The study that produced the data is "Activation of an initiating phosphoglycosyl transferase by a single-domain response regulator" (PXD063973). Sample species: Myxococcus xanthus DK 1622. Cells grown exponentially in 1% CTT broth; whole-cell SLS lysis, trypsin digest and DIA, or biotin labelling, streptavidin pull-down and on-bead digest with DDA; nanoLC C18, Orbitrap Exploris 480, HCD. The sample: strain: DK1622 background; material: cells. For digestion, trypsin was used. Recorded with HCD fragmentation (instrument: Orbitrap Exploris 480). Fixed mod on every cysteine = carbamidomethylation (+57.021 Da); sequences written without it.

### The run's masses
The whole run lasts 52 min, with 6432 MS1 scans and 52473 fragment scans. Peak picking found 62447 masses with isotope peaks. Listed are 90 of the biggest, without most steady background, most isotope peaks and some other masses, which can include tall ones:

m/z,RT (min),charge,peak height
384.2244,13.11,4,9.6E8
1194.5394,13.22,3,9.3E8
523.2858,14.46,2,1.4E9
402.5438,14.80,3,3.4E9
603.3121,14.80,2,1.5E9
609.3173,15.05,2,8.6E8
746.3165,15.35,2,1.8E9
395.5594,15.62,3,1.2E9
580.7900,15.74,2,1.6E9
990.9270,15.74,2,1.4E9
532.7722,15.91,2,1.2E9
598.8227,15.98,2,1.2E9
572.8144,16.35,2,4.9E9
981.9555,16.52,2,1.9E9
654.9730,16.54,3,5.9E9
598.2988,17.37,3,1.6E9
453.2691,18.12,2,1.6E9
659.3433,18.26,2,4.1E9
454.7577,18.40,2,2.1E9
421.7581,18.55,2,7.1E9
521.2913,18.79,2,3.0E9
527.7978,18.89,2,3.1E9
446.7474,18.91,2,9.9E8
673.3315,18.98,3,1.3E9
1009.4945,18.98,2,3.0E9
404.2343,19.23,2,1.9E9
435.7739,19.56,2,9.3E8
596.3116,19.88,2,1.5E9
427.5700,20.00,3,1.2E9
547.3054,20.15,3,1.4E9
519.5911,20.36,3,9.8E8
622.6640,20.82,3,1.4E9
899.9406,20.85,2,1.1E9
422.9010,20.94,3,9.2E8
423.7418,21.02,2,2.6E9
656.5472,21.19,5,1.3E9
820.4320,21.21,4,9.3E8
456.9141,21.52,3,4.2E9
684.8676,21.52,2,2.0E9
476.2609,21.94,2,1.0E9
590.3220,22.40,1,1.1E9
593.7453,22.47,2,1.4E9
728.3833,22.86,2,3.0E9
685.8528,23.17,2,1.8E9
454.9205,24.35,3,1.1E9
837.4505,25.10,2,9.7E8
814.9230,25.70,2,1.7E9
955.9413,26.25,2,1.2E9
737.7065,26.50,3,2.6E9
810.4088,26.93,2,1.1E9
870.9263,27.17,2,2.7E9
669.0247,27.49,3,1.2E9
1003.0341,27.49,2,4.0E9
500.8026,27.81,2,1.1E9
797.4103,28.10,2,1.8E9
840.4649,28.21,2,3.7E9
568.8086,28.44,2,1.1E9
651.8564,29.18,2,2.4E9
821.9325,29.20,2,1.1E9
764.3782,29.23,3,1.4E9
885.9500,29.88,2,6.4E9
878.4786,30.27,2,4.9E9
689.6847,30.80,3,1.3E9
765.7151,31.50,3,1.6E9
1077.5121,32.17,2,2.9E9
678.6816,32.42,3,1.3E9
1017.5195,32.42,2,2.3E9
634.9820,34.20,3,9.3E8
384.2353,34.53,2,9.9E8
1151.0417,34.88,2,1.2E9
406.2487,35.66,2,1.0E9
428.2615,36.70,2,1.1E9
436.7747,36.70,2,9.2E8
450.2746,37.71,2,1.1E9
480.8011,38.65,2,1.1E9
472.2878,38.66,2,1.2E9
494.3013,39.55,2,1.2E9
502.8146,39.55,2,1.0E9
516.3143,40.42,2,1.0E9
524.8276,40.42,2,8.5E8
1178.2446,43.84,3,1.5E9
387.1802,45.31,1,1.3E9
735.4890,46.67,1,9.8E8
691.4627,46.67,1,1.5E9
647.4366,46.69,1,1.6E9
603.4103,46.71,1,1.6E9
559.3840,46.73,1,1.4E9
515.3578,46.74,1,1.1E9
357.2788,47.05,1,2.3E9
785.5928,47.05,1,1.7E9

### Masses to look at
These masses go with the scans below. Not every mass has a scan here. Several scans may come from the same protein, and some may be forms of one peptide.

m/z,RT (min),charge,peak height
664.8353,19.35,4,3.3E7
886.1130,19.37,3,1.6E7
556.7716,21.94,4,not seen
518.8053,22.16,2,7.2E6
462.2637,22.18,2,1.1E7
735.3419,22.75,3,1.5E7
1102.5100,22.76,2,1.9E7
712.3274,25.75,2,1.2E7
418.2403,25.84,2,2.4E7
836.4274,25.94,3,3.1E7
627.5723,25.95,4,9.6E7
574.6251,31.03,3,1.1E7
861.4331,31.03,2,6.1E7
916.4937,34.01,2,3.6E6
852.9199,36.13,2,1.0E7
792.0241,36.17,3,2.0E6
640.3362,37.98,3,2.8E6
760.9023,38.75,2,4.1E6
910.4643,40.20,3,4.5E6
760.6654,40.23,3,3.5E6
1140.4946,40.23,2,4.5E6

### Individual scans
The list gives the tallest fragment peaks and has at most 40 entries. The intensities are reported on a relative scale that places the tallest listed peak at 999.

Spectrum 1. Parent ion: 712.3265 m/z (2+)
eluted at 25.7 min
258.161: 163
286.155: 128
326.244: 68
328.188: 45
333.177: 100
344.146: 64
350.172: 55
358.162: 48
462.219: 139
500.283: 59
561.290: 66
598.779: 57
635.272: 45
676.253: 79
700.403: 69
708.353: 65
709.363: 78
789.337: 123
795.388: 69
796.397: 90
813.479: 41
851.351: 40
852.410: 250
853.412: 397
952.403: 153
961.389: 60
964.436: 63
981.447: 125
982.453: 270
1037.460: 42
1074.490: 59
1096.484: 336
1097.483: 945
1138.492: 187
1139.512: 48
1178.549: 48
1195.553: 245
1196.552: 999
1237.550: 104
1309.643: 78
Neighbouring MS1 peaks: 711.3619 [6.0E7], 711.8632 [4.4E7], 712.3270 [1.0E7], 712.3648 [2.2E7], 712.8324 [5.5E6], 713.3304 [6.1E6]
Match: VWTNCYHIYPA (80%)
Fragment ions: a2 at 258.161, b2 at 286.155, y3 at 350.172, b7 at 961.389, y8 at 1037.460, b8 at 1074.490, y9 at 1138.492, b9 at 1237.550

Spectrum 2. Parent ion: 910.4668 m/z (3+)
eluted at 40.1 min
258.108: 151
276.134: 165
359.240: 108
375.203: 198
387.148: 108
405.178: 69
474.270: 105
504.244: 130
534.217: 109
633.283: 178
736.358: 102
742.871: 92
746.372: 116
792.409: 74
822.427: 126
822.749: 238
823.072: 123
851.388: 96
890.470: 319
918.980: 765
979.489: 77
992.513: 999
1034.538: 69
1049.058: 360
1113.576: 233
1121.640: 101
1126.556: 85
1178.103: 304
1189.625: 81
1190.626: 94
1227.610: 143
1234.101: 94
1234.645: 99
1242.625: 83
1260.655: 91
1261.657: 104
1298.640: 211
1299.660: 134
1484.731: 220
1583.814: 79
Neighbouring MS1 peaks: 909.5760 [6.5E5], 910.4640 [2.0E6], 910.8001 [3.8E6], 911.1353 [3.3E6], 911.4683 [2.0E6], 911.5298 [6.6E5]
Match: VFQEEIFGPVVSVATFKDFDDAIR (99%)
Fragment ions: internal QE at 258.108, internal FQ at 276.134, y3 at 359.240, b3 at 375.203, internal FQE at 405.178, y4 at 474.270, b4 at 504.244, internal FQEE at 534.217, b5 at 633.283, y6 at 736.358, y13^2 at 742.871, b6 at 746.372, y14^2 at 792.409, y7 at 851.388, y16^2 at 890.470, y17^2 at 918.980, y8 at 979.489, y18^2 at 992.513, y19^2 at 1049.058, y20^2 at 1113.576, y9 at 1126.556, y21^2 at 1178.103, y10 at 1227.610, y11 at 1298.640, y13 at 1484.731, y14 at 1583.814

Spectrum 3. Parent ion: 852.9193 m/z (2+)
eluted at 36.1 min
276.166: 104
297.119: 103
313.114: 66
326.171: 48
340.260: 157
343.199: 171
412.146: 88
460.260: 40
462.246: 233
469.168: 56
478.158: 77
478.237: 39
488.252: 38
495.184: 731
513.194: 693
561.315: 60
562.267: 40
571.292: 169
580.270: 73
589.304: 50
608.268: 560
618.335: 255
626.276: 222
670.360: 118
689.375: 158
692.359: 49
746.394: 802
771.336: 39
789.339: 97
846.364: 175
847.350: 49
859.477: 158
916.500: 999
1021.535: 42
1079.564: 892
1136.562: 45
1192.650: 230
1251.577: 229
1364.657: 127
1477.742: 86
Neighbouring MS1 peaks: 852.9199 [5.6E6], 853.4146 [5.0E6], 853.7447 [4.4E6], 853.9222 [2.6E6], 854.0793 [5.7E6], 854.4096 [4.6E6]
Match: [Gln->pyro-Glu]-QANDTLYGLGAGVWTR (99%)
Fragment ions: y2 at 276.166, b3 at 297.119, b4 at 412.146, y3 at 462.246, b5-H2O at 495.184, b5 at 513.194, y4 at 561.315, b6-H2O at 608.268, y5 at 618.335, b6 at 626.276, y6 at 689.375, y7 at 746.394, b7-H2O at 771.336, b7 at 789.339, b8 at 846.364, y8 at 859.477, y9 at 916.500, y10 at 1079.564, y11 at 1192.650

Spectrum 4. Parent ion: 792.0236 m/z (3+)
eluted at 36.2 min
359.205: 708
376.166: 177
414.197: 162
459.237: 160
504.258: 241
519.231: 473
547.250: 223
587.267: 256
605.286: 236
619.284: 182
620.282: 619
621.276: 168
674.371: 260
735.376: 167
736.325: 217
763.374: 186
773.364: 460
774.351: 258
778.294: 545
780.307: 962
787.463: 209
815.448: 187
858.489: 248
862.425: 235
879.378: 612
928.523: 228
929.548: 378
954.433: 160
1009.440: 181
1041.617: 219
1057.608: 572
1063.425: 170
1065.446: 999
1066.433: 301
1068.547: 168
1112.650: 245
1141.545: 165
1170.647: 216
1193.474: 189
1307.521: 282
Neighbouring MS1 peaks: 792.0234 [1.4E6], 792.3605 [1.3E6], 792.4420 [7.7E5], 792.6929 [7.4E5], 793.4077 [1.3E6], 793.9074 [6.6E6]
Match: SLEGFAMFALNQGEVCTCPSR (99%)
Fragment ions: y3 at 359.205, internal QGEV at 414.197, y4 at 519.231, b6-H2O at 587.267, b6 at 605.286, y5 at 620.282, b7 at 736.325, y6 at 780.307, y7 at 879.378, b9 at 954.433, y9 at 1065.446, y10 at 1193.474, y11 at 1307.521

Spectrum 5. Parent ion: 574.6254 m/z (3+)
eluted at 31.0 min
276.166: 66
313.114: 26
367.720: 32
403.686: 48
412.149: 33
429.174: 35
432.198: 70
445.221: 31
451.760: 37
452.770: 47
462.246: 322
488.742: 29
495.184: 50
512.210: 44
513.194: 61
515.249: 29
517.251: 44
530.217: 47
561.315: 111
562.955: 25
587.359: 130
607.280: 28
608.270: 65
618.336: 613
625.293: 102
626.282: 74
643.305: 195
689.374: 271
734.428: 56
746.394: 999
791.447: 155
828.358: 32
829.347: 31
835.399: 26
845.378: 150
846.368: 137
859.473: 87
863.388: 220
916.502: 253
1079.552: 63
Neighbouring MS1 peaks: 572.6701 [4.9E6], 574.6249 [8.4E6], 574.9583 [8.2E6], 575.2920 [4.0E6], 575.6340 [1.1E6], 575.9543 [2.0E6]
Relative to scan 3, the neutral mass is about 17.03 Da heavier. Shared peaks include that scan's y2, y3, y4, y5, y6, y7, y8 and y9. Moved by the same mass: scan 3's b4 to 429.174, b5 to 530.217, b6 to 643.305, b8 to 863.388.
Match: QANDTLYGLGAGVWTR (99%)
Fragment ions: y2 at 276.166, b4-NH3 at 412.149, b4 at 429.174, y3-NH3 at 445.221, y3 at 462.246, b5-H2O at 512.210, b5-NH3 at 513.194, b5 at 530.217, y4 at 561.315, y5 at 618.336, b6-H2O at 625.293, b6-NH3 at 626.282, b6 at 643.305, y6 at 689.374, y7 at 746.394, a8 at 835.399, b8-H2O at 845.378, b8-NH3 at 846.368, y8 at 859.473, b8 at 863.388, y9 at 916.502

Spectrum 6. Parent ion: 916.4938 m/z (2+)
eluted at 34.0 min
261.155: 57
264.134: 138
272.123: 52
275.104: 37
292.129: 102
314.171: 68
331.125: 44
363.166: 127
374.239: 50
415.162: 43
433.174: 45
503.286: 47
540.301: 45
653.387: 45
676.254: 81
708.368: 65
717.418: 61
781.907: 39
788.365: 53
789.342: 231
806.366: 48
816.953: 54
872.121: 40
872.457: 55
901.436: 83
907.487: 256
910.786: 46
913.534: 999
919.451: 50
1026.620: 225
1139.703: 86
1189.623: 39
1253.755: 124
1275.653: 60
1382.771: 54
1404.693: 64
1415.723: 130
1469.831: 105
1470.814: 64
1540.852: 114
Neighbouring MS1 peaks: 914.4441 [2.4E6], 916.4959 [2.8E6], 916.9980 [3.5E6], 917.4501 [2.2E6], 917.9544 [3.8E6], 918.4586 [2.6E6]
Match: QYASENLIPVTLELGGK (99%)
Fragment ions: y3 at 261.155, a2 at 264.134, b2-NH3 at 275.104, b2 at 292.129, internal SEN at 331.125, b3 at 363.166, y4 at 374.239, b4-NH3 at 433.174, y5 at 503.286, internal PVTLE at 540.301, internal PVTLEL at 653.387, b6-NH3 at 676.254, y7 at 717.418, b7-NH3 at 789.342, b7 at 806.366, b8-H2O at 901.436, p-H2O^2 at 907.487, y9 at 913.534, b8 at 919.451, y10 at 1026.620, y11 at 1139.703, y12 at 1253.755, y14 at 1469.831, y15 at 1540.852

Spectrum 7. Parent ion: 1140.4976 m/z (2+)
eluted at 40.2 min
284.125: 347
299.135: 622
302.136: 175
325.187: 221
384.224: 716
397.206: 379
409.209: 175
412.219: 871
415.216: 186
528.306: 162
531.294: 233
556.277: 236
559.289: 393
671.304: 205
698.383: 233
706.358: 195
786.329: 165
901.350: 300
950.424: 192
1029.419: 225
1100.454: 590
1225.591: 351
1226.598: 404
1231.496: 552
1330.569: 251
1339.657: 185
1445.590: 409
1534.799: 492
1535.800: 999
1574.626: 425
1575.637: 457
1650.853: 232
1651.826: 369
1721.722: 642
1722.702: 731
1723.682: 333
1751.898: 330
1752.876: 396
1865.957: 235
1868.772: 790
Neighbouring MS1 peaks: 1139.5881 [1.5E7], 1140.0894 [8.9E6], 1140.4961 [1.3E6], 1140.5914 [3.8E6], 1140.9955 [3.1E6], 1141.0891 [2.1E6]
Match: SPNIFFEDVMAQDDDFFDK (99%)
Fragment ions: b3 at 299.135, internal PNI at 325.187, a4 at 384.224, y3 at 409.209, b4 at 412.219, a5 at 531.294, y4 at 556.277, b5 at 559.289, y5 at 671.304, b6 at 706.358, y6 at 786.329, y7 at 901.350, b8 at 950.424, y8 at 1029.419, y9 at 1100.454, y10 at 1231.496, y11 at 1330.569, y12 at 1445.590, y13 at 1574.626, y13 13C at 1575.637, y15 at 1868.772
Probably mixed in: DVSILTDPVISYEFPTDLPR (2+), giving b3 at 302.136, b4 at 415.216, b5 at 528.306, y6 at 698.383

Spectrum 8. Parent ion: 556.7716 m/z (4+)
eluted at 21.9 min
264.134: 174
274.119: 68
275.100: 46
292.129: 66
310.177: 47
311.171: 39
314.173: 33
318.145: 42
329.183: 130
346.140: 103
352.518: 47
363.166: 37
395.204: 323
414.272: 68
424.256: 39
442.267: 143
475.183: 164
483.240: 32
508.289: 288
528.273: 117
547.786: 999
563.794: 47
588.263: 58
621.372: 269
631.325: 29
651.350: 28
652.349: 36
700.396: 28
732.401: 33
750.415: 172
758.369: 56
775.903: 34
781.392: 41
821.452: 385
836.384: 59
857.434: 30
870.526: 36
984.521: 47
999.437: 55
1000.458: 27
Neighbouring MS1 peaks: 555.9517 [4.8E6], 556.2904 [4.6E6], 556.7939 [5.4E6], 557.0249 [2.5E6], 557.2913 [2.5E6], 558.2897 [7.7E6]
Match: SGDLKDGYYVAPTVFQGHNR (90%)
Fragment ions: y9^3 at 352.518, y4 at 483.240, y9^2 at 528.273, y10^2 at 563.794, y6 at 758.369, b8 at 836.384, y7 at 857.434, b9 at 999.437

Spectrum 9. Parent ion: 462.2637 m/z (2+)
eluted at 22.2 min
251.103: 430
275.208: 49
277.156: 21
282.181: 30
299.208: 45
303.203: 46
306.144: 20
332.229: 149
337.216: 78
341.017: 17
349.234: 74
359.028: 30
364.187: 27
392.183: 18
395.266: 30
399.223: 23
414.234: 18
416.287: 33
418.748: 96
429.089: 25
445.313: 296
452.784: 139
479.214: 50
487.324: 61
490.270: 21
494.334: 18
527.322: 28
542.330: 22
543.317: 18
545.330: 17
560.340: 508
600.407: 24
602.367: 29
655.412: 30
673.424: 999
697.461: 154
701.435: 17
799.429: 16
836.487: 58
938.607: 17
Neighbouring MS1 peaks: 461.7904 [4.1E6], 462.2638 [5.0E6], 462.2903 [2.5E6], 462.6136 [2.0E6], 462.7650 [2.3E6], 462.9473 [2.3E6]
Match: SYIDIGKK (99%)
Fragment ions: b2 at 251.103, y2 at 275.208, internal YI at 277.156, internal IGK at 299.208, y3 at 332.229, y6^2 at 337.216, b3 at 364.187, internal YID at 392.183, internal IDIG at 399.223, internal DIGK at 414.234, y7^2 at 418.748, y4 at 445.313, b4 at 479.214, y5-H2O at 542.330, y5-NH3 at 543.317, y5 at 560.340, y6-H2O at 655.412, y6 at 673.424, y7 at 836.487

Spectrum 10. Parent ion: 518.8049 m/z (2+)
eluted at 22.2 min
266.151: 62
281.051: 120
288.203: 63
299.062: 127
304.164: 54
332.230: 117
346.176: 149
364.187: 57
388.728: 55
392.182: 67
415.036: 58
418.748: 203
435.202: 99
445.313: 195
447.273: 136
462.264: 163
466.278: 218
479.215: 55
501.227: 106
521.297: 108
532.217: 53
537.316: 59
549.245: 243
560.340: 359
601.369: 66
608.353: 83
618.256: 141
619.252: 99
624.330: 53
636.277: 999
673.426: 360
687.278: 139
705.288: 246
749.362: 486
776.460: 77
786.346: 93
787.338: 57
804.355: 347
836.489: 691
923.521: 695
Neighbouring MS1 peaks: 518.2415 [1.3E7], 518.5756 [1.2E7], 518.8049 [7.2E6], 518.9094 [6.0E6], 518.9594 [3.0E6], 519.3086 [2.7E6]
Compared with scan 9, this peptide measures about 113.08 Da heavier. The two peak together, so the shorter may have broken off the longer in the ion source. Shared peaks include that scan's y3, y4, y5, y6, y7 and y7^2. Shifted by that mass: scan 9's b2 to 364.187 (b3 here).
Match: LSYIDIGKK (99%)
Fragment ions: y3 at 332.230, b3-H2O at 346.176, b3 at 364.187, internal YID at 392.182, y7^2 at 418.748, y4 at 445.313, y8^2 at 462.264, internal SYID at 479.215, y5 at 560.340, y6 at 673.426, y7 at 836.489, y8 at 923.521

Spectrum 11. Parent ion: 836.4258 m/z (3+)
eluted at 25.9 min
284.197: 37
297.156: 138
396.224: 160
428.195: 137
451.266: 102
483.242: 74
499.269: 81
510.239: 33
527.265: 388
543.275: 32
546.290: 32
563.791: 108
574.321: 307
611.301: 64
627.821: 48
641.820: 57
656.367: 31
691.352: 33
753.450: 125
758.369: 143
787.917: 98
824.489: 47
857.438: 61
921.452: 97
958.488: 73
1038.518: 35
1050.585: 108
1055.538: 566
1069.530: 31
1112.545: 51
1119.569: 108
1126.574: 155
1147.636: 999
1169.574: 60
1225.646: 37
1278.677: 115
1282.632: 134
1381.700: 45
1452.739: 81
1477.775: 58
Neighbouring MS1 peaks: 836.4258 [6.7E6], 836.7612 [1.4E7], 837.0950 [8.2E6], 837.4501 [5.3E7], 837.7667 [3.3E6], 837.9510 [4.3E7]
Relative to scan 8, the neutral mass is about 283.20 Da heavier. The peaks in common include that scan's y4, y6, y7 and y10^2. Shifted by that mass: that scan's b8 to 1119.569 (b11 here), b9 to 1282.632 (b12 here).
Match: VALSGDLKDGYYVAPTVFQGHNR (99%)
Fragment ions: b3 at 284.197, y4 at 483.242, b6 at 543.275, y10^2 at 563.791, y5 at 611.301, b12^2 at 641.820, b7 at 656.367, b13^2 at 691.352, y6 at 758.369, y7 at 857.438, y8 at 958.488, y9-NH3 at 1038.518, y9 at 1055.538, y20^2 at 1112.545, b11 at 1119.569, y10 at 1126.574, y11 at 1225.646, b12 at 1282.632, b13 at 1381.700, b14 at 1452.739

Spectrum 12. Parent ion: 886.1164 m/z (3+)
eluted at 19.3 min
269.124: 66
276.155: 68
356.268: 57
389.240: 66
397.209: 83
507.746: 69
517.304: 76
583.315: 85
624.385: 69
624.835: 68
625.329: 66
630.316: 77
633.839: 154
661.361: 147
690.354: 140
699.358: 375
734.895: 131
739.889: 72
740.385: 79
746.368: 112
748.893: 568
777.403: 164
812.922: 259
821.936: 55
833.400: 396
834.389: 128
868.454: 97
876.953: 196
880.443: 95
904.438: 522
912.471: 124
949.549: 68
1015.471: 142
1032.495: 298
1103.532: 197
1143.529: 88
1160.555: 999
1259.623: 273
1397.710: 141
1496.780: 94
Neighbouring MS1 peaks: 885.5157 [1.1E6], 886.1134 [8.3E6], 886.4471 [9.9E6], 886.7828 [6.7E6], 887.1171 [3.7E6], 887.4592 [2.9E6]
Match: KVKPGNPLDTDTMVGAQASNDQLEK (99%)
Fragment ions: internal PGN at 269.124, y2 at 276.155, b3 at 356.268, y3 at 389.240, y9-H2O^2 at 507.746, b11^2 at 583.315, b6 at 624.385, b12-H2O^2 at 624.835, b12-NH3^2 at 625.329, y12^2 at 630.316, b12^2 at 633.839, b13-H2O^2 at 690.354, b13^2 at 699.358, b14-H2O^2 at 739.889, b14-NH3^2 at 740.385, y6 at 746.368, b14^2 at 748.893, b15^2 at 777.403, b16^2 at 812.922, y7 at 833.400, b17^2 at 876.953, p-NH3^3 at 880.443, y8 at 904.438, b18^2 at 912.471, b9 at 949.549, y9-NH3 at 1015.471, y9 at 1032.495, y10 at 1103.532, y11-NH3 at 1143.529, y11 at 1160.555, y12 at 1259.623, b13 at 1397.710, b14 at 1496.780

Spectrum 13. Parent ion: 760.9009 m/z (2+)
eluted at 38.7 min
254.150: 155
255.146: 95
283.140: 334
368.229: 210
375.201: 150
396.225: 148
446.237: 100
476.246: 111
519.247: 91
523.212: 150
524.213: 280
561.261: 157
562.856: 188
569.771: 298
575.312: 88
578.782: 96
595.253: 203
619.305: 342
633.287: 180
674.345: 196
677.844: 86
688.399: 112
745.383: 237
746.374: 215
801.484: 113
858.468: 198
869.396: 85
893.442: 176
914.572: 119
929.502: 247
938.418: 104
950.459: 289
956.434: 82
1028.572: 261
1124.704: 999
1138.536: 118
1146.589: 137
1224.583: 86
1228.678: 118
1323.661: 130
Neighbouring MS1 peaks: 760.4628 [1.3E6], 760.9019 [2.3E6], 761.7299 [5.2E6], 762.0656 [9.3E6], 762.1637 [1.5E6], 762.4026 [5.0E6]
Compared with scan 2, this peptide measures about 1208.59 Da lighter. The peaks in common include that scan's b3, b5 and b6.
Match: VFQEEIFGPVVSVA (80%)
Fragment ions: b3 at 375.201, b5 at 633.287, b6 at 746.374, b7 at 893.442, b8 at 950.459, b10 at 1146.589

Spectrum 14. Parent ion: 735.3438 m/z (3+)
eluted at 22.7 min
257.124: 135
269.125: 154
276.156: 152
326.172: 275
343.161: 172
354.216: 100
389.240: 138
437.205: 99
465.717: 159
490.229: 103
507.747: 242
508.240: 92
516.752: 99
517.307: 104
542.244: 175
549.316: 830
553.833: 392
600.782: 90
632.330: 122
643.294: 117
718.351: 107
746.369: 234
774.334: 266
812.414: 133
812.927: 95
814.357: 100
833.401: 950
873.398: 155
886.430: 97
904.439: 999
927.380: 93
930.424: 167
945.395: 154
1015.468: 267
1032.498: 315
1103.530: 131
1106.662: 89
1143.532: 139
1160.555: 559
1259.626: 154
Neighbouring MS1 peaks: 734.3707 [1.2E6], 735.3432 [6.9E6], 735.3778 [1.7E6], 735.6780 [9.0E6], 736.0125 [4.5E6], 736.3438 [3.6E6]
Against scan 12, the neutral mass is about 452.32 Da lighter. Shared peaks include that scan's y3, y6, y7, y8, y9, y10, y11 and y12. Moved by the same mass: that scan's b13 to 945.395 (b9 here).
Match: GNPLDTDTMVGAQASNDQLEK (99%)
Fragment ions: internal GAQ at 257.124, b3 at 269.125, y2 at 276.156, internal PLD at 326.172, y3 at 389.240, y9-H2O^2 at 507.747, y9-NH3^2 at 508.240, y9^2 at 516.752, internal PLDTD at 542.244, y5 at 632.330, internal PLDTDT at 643.294, y6 at 746.369, b8 at 814.357, y7 at 833.401, y8-H2O at 886.430, y8 at 904.439, b9 at 945.395, y9-NH3 at 1015.468, y9 at 1032.498, y10 at 1103.530, y11-NH3 at 1143.532, y11 at 1160.555, y12 at 1259.626

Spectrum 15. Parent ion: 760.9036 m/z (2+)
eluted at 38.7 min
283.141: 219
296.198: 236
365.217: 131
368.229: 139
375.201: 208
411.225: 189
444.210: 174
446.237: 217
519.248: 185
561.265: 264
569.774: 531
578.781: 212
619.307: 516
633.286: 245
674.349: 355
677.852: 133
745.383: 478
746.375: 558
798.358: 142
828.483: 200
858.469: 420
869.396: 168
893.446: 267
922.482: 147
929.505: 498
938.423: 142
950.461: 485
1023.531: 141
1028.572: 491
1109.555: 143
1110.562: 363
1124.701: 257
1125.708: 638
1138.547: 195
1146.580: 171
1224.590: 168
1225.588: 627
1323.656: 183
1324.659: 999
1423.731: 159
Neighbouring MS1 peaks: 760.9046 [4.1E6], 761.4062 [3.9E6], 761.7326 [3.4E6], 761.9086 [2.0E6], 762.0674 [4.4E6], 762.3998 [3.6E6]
Relative to scan 2, the neutral mass is about 1208.59 Da lighter. Recurring here: that scan's b3, b5 and b6.
Match: VFQEEIFGPVVSVA (85%)
Fragment ions: b3 at 375.201, b5 at 633.286, b6 at 746.375, b7 at 893.446, b8 at 950.461, b10 at 1146.580

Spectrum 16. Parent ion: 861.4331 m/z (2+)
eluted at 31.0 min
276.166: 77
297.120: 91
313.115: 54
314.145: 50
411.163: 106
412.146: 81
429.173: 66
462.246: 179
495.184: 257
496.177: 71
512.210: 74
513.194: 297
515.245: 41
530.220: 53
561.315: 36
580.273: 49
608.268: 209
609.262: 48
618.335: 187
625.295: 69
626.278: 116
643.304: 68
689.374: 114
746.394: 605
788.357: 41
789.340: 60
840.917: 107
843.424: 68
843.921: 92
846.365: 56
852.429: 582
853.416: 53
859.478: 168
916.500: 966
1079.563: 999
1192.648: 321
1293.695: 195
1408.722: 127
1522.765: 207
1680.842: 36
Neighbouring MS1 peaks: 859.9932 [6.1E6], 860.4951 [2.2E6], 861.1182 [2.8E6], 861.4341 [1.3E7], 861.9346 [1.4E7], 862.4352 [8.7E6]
Same neutral mass as scan 5, at another charge and at about the same time. Shared peaks include scan 5's y2, y3, y4, y5, y6, y7, y8 and y9.
Match: QANDTLYGLGAGVWTR (99%)
Fragment ions: y2 at 276.166, b3-NH3 at 297.120, b3 at 314.145, b4-H2O at 411.163, b4-NH3 at 412.146, b4 at 429.173, y3 at 462.246, b5-H2O at 512.210, b5-NH3 at 513.194, b5 at 530.220, y4 at 561.315, y5 at 618.335, b6-H2O at 625.295, b6-NH3 at 626.278, b6 at 643.304, y6 at 689.374, y7 at 746.394, b7-H2O at 788.357, b7-NH3 at 789.340, b8-NH3 at 846.365, p-H2O^2 at 852.429, y8 at 859.478, y9 at 916.500, y10 at 1079.563, y11 at 1192.648, y12 at 1293.695, y13 at 1408.722, y14 at 1522.765

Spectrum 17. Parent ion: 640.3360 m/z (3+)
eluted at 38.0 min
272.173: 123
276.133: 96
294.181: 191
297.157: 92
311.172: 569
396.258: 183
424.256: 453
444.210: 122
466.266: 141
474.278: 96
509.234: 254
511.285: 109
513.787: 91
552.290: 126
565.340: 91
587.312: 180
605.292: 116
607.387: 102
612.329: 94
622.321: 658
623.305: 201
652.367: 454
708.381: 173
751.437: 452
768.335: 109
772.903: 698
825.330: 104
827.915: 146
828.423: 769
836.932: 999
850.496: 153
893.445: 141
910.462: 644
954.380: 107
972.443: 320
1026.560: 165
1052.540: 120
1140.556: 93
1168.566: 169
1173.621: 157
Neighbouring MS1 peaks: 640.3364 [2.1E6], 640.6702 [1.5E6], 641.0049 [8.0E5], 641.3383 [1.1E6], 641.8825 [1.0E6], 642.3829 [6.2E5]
Match: no reliable match

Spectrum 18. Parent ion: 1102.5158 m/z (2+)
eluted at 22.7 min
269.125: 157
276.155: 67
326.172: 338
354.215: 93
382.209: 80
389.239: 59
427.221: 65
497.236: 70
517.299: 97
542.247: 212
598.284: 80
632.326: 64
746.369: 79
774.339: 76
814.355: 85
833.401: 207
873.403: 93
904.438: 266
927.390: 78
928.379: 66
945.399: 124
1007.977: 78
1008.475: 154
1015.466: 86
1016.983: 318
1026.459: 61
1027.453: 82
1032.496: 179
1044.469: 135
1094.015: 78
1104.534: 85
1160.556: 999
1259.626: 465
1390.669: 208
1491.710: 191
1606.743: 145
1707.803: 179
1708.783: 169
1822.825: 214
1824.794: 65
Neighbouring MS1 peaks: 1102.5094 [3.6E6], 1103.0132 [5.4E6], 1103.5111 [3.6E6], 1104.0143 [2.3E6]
The same neutral mass as scan 14, in a different charge state and at about the same time. Recurring here: that scan's y3, y5, y6, y7, y8, y9, y11 and y12.
Match: GNPLDTDTMVGAQASNDQLEK (99%)
Fragment ions: b3 at 269.125, y2 at 276.155, internal PLD at 326.172, a4 at 354.215, b4 at 382.209, y3 at 389.239, internal PLDT at 427.221, b5 at 497.236, y4 at 517.299, internal PLDTD at 542.247, b6 at 598.284, y5 at 632.326, y6 at 746.369, b8 at 814.355, y7 at 833.401, y8 at 904.438, b9-H2O at 927.390, b9-NH3 at 928.379, b9 at 945.399, y19-H2O^2 at 1007.977, y19-NH3^2 at 1008.475, y9-NH3 at 1015.466, y19^2 at 1016.983, b10-H2O at 1026.459, y9 at 1032.496, b10 at 1044.469, y11 at 1160.556, y12 at 1259.626, y13 at 1390.669, y14 at 1491.710, y15 at 1606.743, y16 at 1707.803, y17 at 1822.825

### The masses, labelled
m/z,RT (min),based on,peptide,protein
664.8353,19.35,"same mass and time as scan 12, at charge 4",KVKPGNPLDTDTMVGAQASNDQLEK,Aldehyde dehydrogenase family protein (Q1D2C8)
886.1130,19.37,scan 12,KVKPGNPLDTDTMVGAQASNDQLEK,Aldehyde dehydrogenase family protein (Q1D2C8)
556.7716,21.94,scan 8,SGDLKDGYYVAPTVFQGHNR,Aldehyde dehydrogenase family protein (Q1D2C8)
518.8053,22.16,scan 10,LSYIDIGKK,Aldehyde dehydrogenase family protein (Q1D2C8)
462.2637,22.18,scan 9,SYIDIGKK,Aldehyde dehydrogenase family protein (Q1D2C8)
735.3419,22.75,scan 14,GNPLDTDTMVGAQASNDQLEK,Aldehyde dehydrogenase family protein (Q1D2C8)
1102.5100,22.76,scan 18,GNPLDTDTMVGAQASNDQLEK,Aldehyde dehydrogenase family protein (Q1D2C8)
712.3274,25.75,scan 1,VWTNCYHIYPA (uncertain),"Aldehyde dehydrogenase family protein (Q1D2C8), if the peptide is right"
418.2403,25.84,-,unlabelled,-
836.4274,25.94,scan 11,VALSGDLKDGYYVAPTVFQGHNR,Aldehyde dehydrogenase family protein (Q1D2C8)
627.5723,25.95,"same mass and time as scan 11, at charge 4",VALSGDLKDGYYVAPTVFQGHNR,Aldehyde dehydrogenase family protein (Q1D2C8)
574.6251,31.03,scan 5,QANDTLYGLGAGVWTR,Aldehyde dehydrogenase family protein (Q1D2C8)
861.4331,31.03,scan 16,QANDTLYGLGAGVWTR,Aldehyde dehydrogenase family protein (Q1D2C8)
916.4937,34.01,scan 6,QYASENLIPVTLELGGK,Aldehyde dehydrogenase family protein (Q1D2C8)
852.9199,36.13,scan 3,[Gln->pyro-Glu]-QANDTLYGLGAGVWTR,Aldehyde dehydrogenase family protein (Q1D2C8)
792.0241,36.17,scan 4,SLEGFAMFALNQGEVCTCPSR,Aldehyde dehydrogenase family protein (Q1D2C8)
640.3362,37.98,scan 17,unlabelled,-
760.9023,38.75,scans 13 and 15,VFQEEIFGPVVSVA,Aldehyde dehydrogenase family protein (Q1D2C8)
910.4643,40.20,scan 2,VFQEEIFGPVVSVATFKDFDDAIR,Aldehyde dehydrogenase family protein (Q1D2C8)
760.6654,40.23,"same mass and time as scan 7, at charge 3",SPNIFFEDVMAQDDDFFDK,Aldehyde dehydrogenase family protein (Q1D2C8)
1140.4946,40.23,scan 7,SPNIFFEDVMAQDDDFFDK,Aldehyde dehydrogenase family protein (Q1D2C8)

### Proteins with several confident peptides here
- Scans 2, 3, 4, 5, 6, 7, 8, 9, 10, 11, 12, 14, 15, 16 and 18: 12 peptides of Aldehyde dehydrogenase family protein (MXAN_5040, Q1D2C8). These scans cover residues 250-306, 327-351, 353-361, 373-395 and 398-437 of its 506 residues. Scans 1 and 13 may belong here too.